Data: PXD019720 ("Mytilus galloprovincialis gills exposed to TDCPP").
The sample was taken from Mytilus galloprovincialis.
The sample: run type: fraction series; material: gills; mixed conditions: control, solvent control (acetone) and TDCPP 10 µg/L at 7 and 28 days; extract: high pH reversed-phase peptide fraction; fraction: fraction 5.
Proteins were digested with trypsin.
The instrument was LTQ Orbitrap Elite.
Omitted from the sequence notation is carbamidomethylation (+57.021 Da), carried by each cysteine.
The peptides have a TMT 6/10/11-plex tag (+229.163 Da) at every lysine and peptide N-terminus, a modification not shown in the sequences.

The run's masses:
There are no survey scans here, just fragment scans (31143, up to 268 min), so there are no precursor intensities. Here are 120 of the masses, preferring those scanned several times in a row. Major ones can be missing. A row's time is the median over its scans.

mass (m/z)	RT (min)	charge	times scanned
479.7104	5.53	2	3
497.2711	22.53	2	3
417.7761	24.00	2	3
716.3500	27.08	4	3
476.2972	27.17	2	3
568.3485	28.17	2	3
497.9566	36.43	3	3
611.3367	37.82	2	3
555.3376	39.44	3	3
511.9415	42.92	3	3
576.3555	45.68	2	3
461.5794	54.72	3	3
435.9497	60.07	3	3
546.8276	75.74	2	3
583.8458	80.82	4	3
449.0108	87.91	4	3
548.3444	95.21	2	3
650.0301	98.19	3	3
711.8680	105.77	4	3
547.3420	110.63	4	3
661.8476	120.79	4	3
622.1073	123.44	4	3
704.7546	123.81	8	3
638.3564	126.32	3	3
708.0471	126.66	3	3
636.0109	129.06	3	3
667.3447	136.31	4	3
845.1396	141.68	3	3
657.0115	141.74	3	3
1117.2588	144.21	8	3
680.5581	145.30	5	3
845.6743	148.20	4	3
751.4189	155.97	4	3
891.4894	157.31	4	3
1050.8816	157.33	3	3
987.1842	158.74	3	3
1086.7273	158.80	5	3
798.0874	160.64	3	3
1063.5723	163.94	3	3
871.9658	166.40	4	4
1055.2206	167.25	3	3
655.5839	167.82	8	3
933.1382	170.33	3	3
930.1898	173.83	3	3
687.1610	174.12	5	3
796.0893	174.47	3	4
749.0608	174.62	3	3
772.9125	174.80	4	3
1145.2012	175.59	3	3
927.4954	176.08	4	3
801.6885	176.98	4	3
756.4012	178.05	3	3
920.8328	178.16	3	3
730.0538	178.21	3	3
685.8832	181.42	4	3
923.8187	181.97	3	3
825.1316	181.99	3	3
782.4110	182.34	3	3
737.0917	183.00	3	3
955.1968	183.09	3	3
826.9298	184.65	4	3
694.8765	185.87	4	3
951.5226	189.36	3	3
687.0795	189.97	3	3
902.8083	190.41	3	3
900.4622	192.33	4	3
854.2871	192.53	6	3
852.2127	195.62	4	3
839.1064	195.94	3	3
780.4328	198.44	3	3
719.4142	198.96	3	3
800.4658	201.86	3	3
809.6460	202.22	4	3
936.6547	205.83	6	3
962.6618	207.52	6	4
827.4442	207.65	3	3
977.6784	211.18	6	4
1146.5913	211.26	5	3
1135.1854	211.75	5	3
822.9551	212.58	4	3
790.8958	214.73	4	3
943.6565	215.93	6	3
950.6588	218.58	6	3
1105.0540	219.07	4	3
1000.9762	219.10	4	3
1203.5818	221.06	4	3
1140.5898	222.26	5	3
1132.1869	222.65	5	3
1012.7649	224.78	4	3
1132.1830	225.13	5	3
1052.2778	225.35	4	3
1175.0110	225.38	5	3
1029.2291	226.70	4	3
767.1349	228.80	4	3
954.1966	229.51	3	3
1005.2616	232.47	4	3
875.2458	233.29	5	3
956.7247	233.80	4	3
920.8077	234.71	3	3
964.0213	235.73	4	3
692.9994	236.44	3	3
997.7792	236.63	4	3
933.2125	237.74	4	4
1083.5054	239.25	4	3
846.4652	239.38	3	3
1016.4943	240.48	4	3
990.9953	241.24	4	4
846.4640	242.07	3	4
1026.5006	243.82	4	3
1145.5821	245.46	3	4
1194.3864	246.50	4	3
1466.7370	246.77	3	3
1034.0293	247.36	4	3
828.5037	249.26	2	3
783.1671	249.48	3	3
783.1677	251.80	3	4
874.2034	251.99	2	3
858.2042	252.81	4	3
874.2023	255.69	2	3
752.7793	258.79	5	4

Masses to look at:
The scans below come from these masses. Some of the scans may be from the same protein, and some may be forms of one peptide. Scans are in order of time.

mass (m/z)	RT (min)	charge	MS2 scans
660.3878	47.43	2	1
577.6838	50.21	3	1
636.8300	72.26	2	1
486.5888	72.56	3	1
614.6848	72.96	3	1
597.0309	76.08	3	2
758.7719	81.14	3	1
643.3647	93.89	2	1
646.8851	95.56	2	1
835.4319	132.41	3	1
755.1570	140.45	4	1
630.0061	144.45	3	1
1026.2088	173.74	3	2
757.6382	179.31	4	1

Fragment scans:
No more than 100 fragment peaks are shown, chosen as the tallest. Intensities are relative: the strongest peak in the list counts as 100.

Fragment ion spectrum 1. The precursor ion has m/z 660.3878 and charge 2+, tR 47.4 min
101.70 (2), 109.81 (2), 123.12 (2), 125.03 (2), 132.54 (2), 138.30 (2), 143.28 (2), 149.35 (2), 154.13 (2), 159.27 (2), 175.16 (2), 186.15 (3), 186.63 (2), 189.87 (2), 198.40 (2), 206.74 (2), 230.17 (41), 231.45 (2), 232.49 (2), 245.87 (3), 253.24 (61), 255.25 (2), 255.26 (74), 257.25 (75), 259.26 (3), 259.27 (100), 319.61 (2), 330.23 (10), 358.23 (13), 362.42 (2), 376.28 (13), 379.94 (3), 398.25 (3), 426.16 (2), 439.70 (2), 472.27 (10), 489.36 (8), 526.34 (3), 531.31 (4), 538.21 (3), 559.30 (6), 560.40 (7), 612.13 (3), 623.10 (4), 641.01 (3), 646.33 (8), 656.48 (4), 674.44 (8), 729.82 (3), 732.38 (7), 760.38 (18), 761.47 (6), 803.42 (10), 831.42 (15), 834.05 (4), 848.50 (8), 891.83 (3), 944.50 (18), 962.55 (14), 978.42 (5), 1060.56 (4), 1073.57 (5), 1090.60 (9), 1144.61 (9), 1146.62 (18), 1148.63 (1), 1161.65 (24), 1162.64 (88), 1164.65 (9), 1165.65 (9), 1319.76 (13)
Peak annotations:
- intact tag, 230.17
- a1, 330.23
- b1, 358.23
- y1, 376.28
- b2, 472.27
- y2, 489.36
- a3, 531.31
- b3, 559.30
- y3, 560.40
- b4, 646.33
- y4, 674.44
- a5, 732.38
- b5, 760.38
- y5, 761.47
- a6, 803.42
- b6, 831.42
- y6, 848.50
- b7, 944.50
- y7, 962.55
- precursor, 1319.76
Best candidate: QNSSNALK
Match probability: 99%

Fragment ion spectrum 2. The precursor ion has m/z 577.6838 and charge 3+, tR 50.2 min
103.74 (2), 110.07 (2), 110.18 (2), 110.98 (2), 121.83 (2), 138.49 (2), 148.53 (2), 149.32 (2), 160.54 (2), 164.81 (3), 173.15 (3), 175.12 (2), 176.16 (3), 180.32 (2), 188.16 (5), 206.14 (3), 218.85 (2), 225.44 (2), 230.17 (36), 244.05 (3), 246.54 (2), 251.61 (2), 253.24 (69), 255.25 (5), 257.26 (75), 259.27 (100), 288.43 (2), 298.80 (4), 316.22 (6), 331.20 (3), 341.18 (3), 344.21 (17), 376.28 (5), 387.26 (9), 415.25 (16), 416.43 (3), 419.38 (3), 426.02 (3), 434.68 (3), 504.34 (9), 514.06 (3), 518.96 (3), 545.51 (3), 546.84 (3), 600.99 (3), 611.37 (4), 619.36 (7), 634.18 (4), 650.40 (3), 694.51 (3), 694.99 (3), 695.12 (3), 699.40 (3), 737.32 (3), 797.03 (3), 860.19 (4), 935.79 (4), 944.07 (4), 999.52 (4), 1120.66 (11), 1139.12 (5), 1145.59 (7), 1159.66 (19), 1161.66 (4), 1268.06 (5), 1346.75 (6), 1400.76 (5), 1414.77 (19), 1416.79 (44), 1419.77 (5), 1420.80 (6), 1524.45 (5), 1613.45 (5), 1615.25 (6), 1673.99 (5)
Peak annotations:
- intact tag, 230.17
- a1, 316.22
- b1, 344.21
- y1, 376.28
- a2, 387.26
- b2, 415.25
- y2, 504.34
- b4, 611.37
- y3, 619.36
- y6, 1120.66
Best candidate: NAPVGSKDQK
Match probability: 85%

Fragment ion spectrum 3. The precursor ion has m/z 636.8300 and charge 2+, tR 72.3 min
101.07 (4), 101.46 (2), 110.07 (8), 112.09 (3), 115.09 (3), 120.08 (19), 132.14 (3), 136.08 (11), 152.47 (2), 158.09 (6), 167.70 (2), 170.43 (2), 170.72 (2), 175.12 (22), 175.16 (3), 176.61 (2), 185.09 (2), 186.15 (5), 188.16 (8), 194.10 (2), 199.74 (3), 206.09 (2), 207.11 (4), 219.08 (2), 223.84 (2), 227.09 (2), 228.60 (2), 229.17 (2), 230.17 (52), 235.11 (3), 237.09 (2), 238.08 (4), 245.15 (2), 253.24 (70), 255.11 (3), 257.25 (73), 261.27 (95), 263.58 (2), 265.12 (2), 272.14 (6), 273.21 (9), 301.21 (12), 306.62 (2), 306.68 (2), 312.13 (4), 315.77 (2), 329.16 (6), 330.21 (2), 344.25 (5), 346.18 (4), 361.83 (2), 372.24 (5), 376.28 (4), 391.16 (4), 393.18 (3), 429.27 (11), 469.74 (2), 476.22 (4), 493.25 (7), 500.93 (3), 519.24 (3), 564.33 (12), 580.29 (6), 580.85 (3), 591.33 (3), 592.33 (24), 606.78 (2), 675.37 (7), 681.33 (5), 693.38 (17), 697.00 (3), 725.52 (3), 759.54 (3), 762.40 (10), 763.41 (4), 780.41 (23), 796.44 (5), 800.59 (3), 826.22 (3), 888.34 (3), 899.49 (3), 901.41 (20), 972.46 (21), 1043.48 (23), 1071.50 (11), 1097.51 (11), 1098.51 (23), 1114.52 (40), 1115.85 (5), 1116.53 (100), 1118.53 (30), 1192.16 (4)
Peak annotations:
- imm R-NH3, 112.09
- imm F, 120.08
- imm Y, 136.08
- y1-NH3, 158.09
- y1, 175.12
- intact tag, 230.17
- y2-NH3, 272.14
- a1, 273.21
- b1, 301.21
- y3-NH3, 329.16
- a2, 344.25
- y3, 346.18
- b2, 372.24
- internal AGYT, 393.18
- b3, 429.27
- y4-NH3, 476.22
- y4, 493.25
- a4, 564.33
- y5, 580.29
- b4, 592.33
- b5-H2O, 675.37
- y6, 681.33
- b5, 693.38
- b6-H2O, 762.40
- b6, 780.41
- y8, 901.41
- y9, 972.46
Best candidate: AAGYTSFGNR
Match probability: 99%

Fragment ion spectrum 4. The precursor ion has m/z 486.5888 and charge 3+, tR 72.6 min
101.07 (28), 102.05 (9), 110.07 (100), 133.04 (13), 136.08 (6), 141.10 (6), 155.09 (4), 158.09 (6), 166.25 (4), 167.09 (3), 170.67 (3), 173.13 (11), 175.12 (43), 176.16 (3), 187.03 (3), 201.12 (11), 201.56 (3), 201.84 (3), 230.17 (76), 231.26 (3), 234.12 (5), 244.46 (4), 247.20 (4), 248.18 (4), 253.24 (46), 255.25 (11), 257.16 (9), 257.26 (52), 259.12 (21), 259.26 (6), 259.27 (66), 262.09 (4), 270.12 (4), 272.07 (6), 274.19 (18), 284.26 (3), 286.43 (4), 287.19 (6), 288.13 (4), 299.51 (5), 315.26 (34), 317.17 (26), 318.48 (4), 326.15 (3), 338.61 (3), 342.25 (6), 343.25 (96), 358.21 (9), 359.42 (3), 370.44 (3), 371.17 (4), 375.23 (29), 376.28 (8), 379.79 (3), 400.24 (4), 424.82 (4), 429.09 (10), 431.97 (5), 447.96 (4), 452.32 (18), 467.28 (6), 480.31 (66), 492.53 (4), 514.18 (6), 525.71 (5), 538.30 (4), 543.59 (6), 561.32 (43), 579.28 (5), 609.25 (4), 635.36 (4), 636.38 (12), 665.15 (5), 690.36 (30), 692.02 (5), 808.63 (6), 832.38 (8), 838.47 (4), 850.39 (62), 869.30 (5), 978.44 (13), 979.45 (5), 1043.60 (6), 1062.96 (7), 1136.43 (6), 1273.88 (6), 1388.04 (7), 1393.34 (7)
Peak annotations:
- imm Q, 101.07
- imm E, 102.05
- imm H, 110.07
- imm C(cam), 133.04
- y1-NH3, 158.09
- internal TV-CO, 173.13
- y1, 175.12
- internal TV, 201.12
- intact tag, 230.17
- y2-NH3, 257.16
- internal WT-H2O, 270.12
- y2, 274.19
- internal WT, 288.13
- a1, 315.26
- b1, 343.25
- y3-NH3, 358.21
- y3, 375.23
- a2, 452.32
- b2, 480.31
- y4, 561.32
- y5, 690.36
- y6-H2O, 832.38
- y6, 850.39
Best candidate: LHQCEWTVR
Match probability: 99%

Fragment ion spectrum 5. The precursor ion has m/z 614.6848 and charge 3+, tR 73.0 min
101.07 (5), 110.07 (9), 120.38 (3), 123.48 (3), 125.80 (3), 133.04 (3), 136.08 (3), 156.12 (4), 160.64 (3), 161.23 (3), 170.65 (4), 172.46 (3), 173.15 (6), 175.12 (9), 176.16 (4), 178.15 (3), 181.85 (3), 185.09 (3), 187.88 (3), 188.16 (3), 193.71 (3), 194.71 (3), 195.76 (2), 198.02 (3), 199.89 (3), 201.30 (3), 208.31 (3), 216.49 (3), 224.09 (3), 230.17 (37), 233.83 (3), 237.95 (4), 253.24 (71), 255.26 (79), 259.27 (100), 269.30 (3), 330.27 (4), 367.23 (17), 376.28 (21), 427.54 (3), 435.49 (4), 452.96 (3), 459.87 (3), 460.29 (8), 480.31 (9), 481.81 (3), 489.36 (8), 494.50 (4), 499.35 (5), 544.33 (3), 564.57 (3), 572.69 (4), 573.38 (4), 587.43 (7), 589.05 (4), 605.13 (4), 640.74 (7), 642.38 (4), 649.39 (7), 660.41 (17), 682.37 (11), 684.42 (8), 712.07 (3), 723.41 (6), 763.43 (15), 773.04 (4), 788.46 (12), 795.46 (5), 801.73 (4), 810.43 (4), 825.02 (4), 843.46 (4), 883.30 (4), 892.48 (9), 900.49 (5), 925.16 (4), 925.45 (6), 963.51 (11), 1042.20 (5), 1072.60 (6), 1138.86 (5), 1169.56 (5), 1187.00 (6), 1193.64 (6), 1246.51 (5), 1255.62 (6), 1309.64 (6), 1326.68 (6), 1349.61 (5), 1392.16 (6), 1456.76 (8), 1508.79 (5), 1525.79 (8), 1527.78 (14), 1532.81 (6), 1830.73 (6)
Peak annotations:
- imm C(cam), 133.04
- imm Y, 136.08
- intact tag, 230.17
- y1, 376.28
- y2, 489.36
- b1, 587.43
- y3, 649.39
- y4, 763.43
- y5, 892.48
- y6, 963.51
- y8, 1255.62
Best candidate: KYEAENCIK
Match probability: 90%

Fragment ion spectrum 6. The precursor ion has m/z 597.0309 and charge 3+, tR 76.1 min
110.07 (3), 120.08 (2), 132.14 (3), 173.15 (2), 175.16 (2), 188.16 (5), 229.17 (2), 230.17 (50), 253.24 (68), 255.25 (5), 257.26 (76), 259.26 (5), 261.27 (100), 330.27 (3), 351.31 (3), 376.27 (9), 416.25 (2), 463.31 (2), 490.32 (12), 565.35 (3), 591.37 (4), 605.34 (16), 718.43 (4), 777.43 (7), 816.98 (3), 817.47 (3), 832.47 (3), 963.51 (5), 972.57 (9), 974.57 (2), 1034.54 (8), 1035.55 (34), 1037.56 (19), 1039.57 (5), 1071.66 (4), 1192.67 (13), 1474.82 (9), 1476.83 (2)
Peak annotations:
- intact tag, 230.17
- y1, 376.27
- y3, 490.32
- y4, 605.34
- y5, 718.43
- y6, 832.47
- b5, 1071.66
Best candidate: KLEQNIDGGK
Match probability: 90%

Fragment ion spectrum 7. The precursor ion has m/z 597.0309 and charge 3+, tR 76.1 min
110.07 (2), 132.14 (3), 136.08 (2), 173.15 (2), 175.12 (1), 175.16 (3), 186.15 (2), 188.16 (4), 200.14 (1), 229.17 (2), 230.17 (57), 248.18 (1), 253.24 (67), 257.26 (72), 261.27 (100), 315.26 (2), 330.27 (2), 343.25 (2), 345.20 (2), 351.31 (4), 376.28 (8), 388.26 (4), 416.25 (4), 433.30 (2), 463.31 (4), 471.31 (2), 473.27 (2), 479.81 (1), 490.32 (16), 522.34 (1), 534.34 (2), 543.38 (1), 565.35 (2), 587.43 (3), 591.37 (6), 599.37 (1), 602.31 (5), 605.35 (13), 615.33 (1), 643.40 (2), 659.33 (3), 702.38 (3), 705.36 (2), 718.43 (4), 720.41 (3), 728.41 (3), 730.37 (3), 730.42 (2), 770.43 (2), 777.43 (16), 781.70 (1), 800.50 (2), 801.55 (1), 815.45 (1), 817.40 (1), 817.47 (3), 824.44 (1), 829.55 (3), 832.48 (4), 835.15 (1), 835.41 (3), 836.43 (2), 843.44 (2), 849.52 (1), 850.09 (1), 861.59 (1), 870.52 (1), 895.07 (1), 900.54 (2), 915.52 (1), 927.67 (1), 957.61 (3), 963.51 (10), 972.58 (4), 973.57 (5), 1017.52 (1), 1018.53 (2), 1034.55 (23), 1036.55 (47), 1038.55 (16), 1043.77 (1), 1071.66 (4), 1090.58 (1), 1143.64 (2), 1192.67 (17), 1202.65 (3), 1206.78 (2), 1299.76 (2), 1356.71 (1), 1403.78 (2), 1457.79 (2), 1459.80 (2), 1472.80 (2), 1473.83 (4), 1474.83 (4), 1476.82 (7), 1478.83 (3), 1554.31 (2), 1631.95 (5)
The same precursor as scan 6 and at about the same time. Recurring here: that scan's b5, y1, y3, y4, y5 and y6.
Peak annotations:
- intact tag, 230.17
- y1, 376.28
- y2, 433.30
- y3, 490.32
- b1, 587.43
- y4, 605.35
- y5, 718.43
- a3, 801.55
- y6-NH3, 815.45
- b3, 829.55
- y6, 832.48
- b4, 957.61
- b5, 1071.66
- y9, 1202.65
- b7, 1299.76
Best candidate: KLEQNIDGGK
Match probability: 90%
Looks chimeric with: WGEGASK, 2+, precursor 596.84. Ions: y2 463.31, b2 473.27, y3 534.34, y4 591.37, b3 602.31, b4 659.33, y5 720.41, b5 730.37, y6 777.43, b6 817.40

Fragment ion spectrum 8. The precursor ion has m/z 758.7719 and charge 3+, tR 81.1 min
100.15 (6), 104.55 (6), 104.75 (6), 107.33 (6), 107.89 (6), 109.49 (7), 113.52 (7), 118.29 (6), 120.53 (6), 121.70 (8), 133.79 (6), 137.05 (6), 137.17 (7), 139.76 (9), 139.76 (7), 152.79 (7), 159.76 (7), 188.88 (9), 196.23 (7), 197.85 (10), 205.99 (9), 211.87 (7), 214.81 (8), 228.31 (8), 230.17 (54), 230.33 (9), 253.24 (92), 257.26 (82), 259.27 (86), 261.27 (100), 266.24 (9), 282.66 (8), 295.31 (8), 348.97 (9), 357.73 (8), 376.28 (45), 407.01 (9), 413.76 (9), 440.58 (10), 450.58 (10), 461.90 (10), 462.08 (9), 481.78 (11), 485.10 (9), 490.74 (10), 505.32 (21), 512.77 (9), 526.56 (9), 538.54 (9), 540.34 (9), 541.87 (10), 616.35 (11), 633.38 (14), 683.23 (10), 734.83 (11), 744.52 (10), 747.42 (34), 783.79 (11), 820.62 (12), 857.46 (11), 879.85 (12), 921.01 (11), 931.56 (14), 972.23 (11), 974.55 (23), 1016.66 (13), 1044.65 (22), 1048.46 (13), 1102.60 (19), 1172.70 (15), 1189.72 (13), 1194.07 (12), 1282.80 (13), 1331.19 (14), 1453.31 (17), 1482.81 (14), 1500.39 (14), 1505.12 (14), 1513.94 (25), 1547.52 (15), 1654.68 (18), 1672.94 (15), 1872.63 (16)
Peak annotations:
- intact tag, 230.17
- y1, 376.28
- y2, 505.32
- y3-NH3, 616.35
- y3, 633.38
- y4, 747.42
- b4, 931.56
- y6, 974.55
- a5, 1016.66
- b5, 1044.65
- y7, 1102.60
- b6, 1172.70
Best candidate: SKQEIQQQVNQEK
Match probability: 99%

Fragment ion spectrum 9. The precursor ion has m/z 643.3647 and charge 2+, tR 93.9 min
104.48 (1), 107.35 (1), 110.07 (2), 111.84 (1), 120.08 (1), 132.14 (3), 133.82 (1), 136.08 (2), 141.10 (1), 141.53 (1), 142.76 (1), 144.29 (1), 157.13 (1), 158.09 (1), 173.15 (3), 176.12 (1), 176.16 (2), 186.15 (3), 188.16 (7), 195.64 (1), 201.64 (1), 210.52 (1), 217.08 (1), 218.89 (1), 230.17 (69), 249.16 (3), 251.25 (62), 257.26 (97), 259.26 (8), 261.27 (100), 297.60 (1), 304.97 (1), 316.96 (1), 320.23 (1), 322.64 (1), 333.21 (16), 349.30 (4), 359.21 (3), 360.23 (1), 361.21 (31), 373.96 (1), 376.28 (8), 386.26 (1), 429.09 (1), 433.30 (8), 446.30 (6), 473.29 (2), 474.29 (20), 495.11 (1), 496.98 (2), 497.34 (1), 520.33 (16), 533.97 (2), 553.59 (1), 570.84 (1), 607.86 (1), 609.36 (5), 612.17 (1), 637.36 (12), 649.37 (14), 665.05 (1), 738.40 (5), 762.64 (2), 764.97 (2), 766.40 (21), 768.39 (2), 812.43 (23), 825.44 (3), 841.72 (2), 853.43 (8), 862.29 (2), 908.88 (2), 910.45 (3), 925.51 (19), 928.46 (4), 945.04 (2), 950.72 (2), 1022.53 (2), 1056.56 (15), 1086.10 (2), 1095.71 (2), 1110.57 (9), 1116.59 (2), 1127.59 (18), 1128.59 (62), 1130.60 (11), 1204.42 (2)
Peak annotations:
- imm Y, 136.08
- intact tag, 230.17
- a1, 333.21
- b1, 361.21
- y1, 376.28
- y2, 433.30
- a2, 446.30
- b2, 474.29
- y3, 520.33
- a3, 609.36
- b3, 637.36
- y4, 649.37
- a4, 738.40
- b4, 766.40
- y5, 812.43
- a5, 825.44
- b5, 853.43
- b6, 910.45
- y6, 925.51
Best candidate: MLYESGK
Match probability: 99%

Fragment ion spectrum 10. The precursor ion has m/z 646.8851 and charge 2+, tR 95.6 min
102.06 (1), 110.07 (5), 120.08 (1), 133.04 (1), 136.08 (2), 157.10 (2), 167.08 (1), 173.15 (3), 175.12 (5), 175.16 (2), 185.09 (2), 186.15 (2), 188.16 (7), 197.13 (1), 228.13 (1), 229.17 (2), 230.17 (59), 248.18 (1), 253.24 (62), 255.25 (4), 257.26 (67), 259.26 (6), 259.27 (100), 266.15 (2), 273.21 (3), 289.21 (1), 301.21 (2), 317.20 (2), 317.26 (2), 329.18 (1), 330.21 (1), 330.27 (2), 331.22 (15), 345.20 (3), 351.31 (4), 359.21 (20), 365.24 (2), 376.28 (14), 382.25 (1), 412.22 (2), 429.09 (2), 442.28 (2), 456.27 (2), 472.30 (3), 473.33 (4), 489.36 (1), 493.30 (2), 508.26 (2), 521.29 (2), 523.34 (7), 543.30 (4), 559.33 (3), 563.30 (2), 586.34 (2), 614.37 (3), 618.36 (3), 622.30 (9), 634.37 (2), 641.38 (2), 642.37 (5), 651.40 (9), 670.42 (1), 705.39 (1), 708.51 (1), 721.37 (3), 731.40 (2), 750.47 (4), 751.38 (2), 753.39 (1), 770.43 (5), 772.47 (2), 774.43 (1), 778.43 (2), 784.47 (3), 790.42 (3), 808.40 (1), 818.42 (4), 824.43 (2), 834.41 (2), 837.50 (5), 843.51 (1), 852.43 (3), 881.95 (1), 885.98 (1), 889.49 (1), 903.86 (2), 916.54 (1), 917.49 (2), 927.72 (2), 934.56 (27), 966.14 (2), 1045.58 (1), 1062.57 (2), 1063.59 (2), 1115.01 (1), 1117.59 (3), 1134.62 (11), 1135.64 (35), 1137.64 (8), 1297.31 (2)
Peak annotations:
- imm E, 102.06
- imm F, 120.08
- intact tag, 230.17
- a1, 331.22
- b1, 359.21
- y1, 376.28
- b2, 456.27
- y2, 523.34
- b3, 543.30
- a4, 614.37
- y3-NH3, 634.37
- b4, 642.37
- y3, 651.40
- y4, 750.47
- b5-NH3, 753.39
- b5, 770.43
- y5, 837.50
- a6, 889.49
- y6-H2O, 916.54
- b6, 917.49
- y6, 934.56
Best candidate: EPSVQFK
Match probability: 99%

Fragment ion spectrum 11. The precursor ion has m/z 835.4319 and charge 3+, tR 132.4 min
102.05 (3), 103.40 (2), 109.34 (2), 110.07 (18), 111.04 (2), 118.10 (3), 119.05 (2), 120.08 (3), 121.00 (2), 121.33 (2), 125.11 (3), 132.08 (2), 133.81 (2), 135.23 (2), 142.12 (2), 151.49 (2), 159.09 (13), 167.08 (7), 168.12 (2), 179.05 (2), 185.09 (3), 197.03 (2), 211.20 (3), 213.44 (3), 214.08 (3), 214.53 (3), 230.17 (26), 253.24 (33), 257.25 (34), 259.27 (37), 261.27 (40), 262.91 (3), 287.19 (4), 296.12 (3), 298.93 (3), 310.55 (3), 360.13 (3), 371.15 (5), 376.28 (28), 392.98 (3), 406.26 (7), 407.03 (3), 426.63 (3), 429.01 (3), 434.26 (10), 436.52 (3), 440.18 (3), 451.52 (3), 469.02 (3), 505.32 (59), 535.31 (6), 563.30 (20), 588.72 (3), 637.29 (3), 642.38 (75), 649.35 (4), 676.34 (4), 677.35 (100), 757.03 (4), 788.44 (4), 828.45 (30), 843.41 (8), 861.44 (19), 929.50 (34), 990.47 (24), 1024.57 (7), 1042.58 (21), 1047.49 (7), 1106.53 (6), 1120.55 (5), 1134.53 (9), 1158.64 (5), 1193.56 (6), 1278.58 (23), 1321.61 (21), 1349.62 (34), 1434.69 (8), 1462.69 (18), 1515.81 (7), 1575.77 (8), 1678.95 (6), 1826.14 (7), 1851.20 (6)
Peak annotations:
- imm E, 102.05
- imm H, 110.07
- imm F, 120.08
- imm W, 159.09
- internal PS-H2O, 167.08
- internal PS, 185.09
- intact tag, 230.17
- b1, 287.19
- internal PSEG, 371.15
- y1, 376.28
- a2, 406.26
- b2, 434.26
- y2, 505.32
- a3, 535.31
- b3, 563.30
- y3, 642.38
- a4, 649.35
- b4, 677.35
- y4, 828.45
- b6-H2O, 843.41
- b6, 861.44
- y5, 929.50
- b7, 990.47
- y6-H2O, 1024.57
- y6, 1042.58
- b8, 1047.49
- a9, 1106.53
- b9, 1134.53
- b11, 1278.58
- a12, 1321.61
- b12, 1349.62
- b13, 1462.69
- b14, 1575.77
Best candidate: GFENPSEGSSGALLTWHEK
Match probability: 99%

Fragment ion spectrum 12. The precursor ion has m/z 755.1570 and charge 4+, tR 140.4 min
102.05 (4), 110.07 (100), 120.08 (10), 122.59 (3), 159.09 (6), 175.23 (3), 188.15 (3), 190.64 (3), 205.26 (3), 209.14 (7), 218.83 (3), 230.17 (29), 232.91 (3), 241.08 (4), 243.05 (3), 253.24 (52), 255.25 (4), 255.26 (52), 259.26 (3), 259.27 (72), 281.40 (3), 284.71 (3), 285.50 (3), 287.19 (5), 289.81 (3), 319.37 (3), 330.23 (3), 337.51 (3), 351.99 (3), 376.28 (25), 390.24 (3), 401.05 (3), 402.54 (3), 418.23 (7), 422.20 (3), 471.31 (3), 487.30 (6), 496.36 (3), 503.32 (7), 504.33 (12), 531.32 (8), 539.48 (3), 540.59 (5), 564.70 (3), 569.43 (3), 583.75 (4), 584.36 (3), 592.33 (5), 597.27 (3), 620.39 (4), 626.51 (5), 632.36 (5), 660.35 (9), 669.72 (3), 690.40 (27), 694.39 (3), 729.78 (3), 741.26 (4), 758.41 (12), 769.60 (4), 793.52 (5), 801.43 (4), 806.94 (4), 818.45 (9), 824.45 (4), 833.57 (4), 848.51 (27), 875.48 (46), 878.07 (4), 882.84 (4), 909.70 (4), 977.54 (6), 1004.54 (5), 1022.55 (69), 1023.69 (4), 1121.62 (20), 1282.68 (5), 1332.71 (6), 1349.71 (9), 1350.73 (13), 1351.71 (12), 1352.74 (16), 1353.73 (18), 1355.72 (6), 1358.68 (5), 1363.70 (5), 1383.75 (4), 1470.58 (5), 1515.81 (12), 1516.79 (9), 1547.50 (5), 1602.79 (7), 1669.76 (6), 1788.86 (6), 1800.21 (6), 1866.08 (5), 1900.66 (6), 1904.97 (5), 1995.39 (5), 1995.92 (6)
Peak annotations:
- imm E, 102.05
- imm H, 110.07
- imm F, 120.08
- imm W, 159.09
- intact tag, 230.17
- a1, 330.23
- y1, 376.28
- b2, 471.31
- y2-NH3, 487.30
- y2, 504.33
- y4, 690.40
- b8++, 758.41
- y5-NH3, 801.43
- b9++, 806.94
- y5, 818.45
- y6, 875.48
- y7-H2O, 1004.54
- y7, 1022.55
- y8, 1121.62
- b8, 1515.81
Best candidate: QIKNEWEEPFHVFGQGEQK
Match probability: 99%

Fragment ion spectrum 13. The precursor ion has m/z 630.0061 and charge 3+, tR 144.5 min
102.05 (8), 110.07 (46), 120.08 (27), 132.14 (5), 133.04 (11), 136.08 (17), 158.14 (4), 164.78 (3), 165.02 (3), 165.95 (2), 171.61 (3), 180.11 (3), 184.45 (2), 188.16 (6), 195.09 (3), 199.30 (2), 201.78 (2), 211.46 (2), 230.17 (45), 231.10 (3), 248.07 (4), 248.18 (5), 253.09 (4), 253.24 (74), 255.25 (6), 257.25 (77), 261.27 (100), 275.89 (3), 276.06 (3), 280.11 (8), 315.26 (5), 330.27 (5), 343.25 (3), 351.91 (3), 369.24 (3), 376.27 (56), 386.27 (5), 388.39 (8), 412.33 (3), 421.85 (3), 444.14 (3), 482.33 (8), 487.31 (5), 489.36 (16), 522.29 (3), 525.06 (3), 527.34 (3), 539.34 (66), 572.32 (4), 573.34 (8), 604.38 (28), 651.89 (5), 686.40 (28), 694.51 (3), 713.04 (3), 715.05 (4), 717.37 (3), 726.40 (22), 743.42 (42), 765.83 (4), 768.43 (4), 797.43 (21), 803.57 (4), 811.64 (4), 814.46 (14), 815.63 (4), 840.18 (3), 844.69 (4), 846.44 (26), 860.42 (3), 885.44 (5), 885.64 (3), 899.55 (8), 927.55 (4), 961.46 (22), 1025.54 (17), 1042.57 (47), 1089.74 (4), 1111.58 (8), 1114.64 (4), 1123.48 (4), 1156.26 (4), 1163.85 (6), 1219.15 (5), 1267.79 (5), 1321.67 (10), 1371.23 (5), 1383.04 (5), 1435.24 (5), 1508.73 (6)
Peak annotations:
- imm E, 102.05
- imm F, 120.08
- imm C(cam), 133.04
- imm Y, 136.08
- intact tag, 230.17
- y1, 376.27
- b1, 386.27
- b2-NH3, 482.33
- y2, 539.34
- y3, 686.40
- b4-NH3, 726.40
- b4, 743.42
- b5-NH3, 797.43
- b5, 814.46
- y4, 846.44
- a6, 899.55
- b6, 927.55
- y5, 961.46
- b7-NH3, 1025.54
- b7, 1042.57
Best candidate: RLEDALDCFYK
Match probability: 99%

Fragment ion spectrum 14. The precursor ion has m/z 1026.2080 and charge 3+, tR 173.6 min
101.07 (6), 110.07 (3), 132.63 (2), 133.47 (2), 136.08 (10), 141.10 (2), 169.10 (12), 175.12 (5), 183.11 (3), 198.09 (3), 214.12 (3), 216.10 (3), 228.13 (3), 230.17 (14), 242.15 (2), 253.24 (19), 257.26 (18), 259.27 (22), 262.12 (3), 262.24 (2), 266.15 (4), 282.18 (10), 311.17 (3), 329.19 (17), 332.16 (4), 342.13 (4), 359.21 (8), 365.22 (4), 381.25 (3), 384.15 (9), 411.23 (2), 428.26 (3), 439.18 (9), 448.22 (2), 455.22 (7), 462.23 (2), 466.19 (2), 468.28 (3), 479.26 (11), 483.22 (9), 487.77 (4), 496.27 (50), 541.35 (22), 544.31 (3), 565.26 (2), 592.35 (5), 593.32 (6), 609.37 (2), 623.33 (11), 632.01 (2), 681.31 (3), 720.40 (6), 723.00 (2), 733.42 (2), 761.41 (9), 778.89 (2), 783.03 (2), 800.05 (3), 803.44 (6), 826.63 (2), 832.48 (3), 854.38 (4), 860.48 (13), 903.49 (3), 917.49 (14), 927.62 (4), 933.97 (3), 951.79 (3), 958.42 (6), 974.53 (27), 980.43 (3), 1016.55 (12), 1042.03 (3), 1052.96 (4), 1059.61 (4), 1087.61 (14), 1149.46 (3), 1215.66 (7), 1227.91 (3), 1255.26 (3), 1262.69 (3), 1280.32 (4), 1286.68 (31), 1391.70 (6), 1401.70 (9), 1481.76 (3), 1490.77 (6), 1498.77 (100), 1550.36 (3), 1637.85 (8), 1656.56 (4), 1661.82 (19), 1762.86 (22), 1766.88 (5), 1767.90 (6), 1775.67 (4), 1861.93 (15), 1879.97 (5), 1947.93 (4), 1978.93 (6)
Peak annotations:
- imm Q, 101.07
- imm H, 110.07
- imm Y, 136.08
- internal PA-CO, 141.10
- internal PA, 169.10
- y1, 175.12
- internal VN, 214.12
- internal NI, 228.13
- intact tag, 230.17
- internal IQ, 242.15
- internal NF, 262.12
- internal PPA, 266.15
- y3, 329.19
- b1, 359.21
- internal PPAV, 365.22
- internal PDGN, 384.15
- y4-NH3, 411.23
- y4, 428.26
- a2, 468.28
- internal PPAVN, 479.26
- internal PDGNV, 483.22
- b7++, 487.77
- b2, 496.27
- y5, 541.35
- b8++, 544.31
- internal PPAVNI, 592.35
- b3, 593.32
- a5, 733.42
- b5, 761.41
- y7, 803.44
- a6, 832.48
- b6, 860.48
- y8, 917.49
- b7, 974.53
- y9, 1016.55
- a8, 1059.61
- b8, 1087.61
- b9, 1215.66
- y12, 1286.68
- y13, 1401.70
- y14-NH3, 1481.76
- y14, 1498.77
- y15, 1661.82
- y16, 1762.86
- y17, 1861.93
Best candidate: EHPPAVNIQVTYPDGNVVNFDIVPGR
Match probability: 99%

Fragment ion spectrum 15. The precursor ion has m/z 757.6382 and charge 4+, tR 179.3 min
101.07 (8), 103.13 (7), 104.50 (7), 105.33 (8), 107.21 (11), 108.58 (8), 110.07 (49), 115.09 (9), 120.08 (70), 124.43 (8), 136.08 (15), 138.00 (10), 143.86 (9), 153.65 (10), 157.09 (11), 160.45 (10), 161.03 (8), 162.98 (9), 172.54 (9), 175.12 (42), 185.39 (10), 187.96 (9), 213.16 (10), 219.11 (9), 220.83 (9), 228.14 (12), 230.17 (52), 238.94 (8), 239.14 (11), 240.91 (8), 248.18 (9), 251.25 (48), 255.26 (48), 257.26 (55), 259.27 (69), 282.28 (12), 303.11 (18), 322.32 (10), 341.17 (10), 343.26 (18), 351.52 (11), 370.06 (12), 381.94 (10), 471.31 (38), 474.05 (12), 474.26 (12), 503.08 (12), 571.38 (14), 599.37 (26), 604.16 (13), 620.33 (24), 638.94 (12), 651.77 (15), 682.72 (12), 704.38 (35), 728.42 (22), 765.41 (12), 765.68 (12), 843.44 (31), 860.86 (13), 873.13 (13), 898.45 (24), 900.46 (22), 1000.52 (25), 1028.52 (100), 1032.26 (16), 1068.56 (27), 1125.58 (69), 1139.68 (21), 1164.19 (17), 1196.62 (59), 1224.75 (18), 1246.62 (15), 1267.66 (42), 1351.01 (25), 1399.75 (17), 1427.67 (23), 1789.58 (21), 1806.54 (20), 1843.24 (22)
Peak annotations:
- imm Q, 101.07
- imm H, 110.07
- imm F, 120.08
- y1, 175.12
- internal LV, 213.16
- internal FA, 219.11
- internal GGI, 228.14
- intact tag, 230.17
- internal AAC, 303.11
- b1, 343.26
- b2, 471.31
- a3, 571.38
- b3, 599.37
- y6, 704.38
- b4, 728.42
- b5, 843.44
- y8, 898.45
- b6, 900.46
- y20++, 1000.52
- b7, 1028.52
- y10, 1068.56
- y11, 1125.58
- y12, 1196.62
- b9, 1246.62
- y13, 1267.66
- y14, 1427.67
Best candidate: LQQEDGQFALVAACAAGGIGHGMLVER
Match probability: 99%

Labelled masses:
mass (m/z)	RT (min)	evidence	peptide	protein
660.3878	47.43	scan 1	QNSSNALK	S-methyl-5'-thioadenosine phosphorylase (A0A8B6EJH7)
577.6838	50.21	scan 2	NAPVGSKDQK	Actin-related protein 2/3 complex subunit 5 (A0A8B6DAL8)
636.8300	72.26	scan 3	AAGYTSFGNR	Intraflagellar transport protein 88 homolog (A0A8B6FP75)
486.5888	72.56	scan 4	LHQCEWTVR	Retinal-binding protein (A0A8B6G2I6)
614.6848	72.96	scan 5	KYEAENCIK	Intraflagellar transport protein 88 homolog (A0A8B6FP75)
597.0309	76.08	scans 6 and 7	KLEQNIDGGK	Epidermal growth factor receptor substrate 15-like 1 (A0A8B6GDC4)
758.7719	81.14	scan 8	SKQEIQQQVNQEK	Epidermal growth factor receptor substrate 15-like 1 (A0A8B6GDC4)
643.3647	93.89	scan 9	MLYESGK	S-methyl-5'-thioadenosine phosphorylase (A0A8B6EJH7)
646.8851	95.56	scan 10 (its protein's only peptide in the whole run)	EPSVQFK	Spermatogenesis-associated protein 4 (A0A8B6BNQ4) (rests on one peptide)
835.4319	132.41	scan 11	GFENPSEGSSGALLTWHEK	Actin-related protein 2/3 complex subunit 5 (A0A8B6DAL8)
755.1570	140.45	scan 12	QIKNEWEEPFHVFGQGEQK	Mab-21-like nucleotidyltransferase domain-containing protein (A0A8B6GA12)
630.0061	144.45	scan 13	RLEDALDCFYK	Intraflagellar transport protein 88 homolog (A0A8B6FP75)
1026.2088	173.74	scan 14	EHPPAVNIQVTYPDGNVVNFDIVPGR	Mab-21-like nucleotidyltransferase domain-containing protein (A0A8B6GA12)
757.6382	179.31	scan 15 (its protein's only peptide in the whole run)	LQQEDGQFALVAACAAGGIGHGMLVER	acetyl-CoA C-acyltransferase (A0A8B6C1E9) (rests on one peptide)

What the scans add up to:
- Scans 1 and 9: 2 peptides of S-methyl-5'-thioadenosine phosphorylase (MGAL_10B008149, A0A8B6EJH7). These scans cover residues 146-152 and 237-244 of its 279 residues.
- Scans 2 and 11: 2 peptides of Actin-related protein 2/3 complex subunit 5 (MGAL_10B032881, A0A8B6DAL8). These scans cover residues 60-69 and 112-130 of its 150 residues.
- Scans 3, 5 and 13: 3 peptides of Intraflagellar transport protein 88 homolog (MGAL_10B025693, A0A8B6FP75). These scans cover residues 97-106, 369-377 and 533-543 of its 827 residues.
- Scans 6, 7 and 8: 2 peptides of Epidermal growth factor receptor substrate 15-like 1 (MGAL_10B062207, A0A8B6GDC4). These scans cover residues 116-125 and 134-146 of its 411 residues.
- Scans 12 and 14: 2 peptides of Mab-21-like nucleotidyltransferase domain-containing protein (MGAL_10B028545, A0A8B6GA12). These scans cover residues 6-24 and 193-218 of its 424 residues.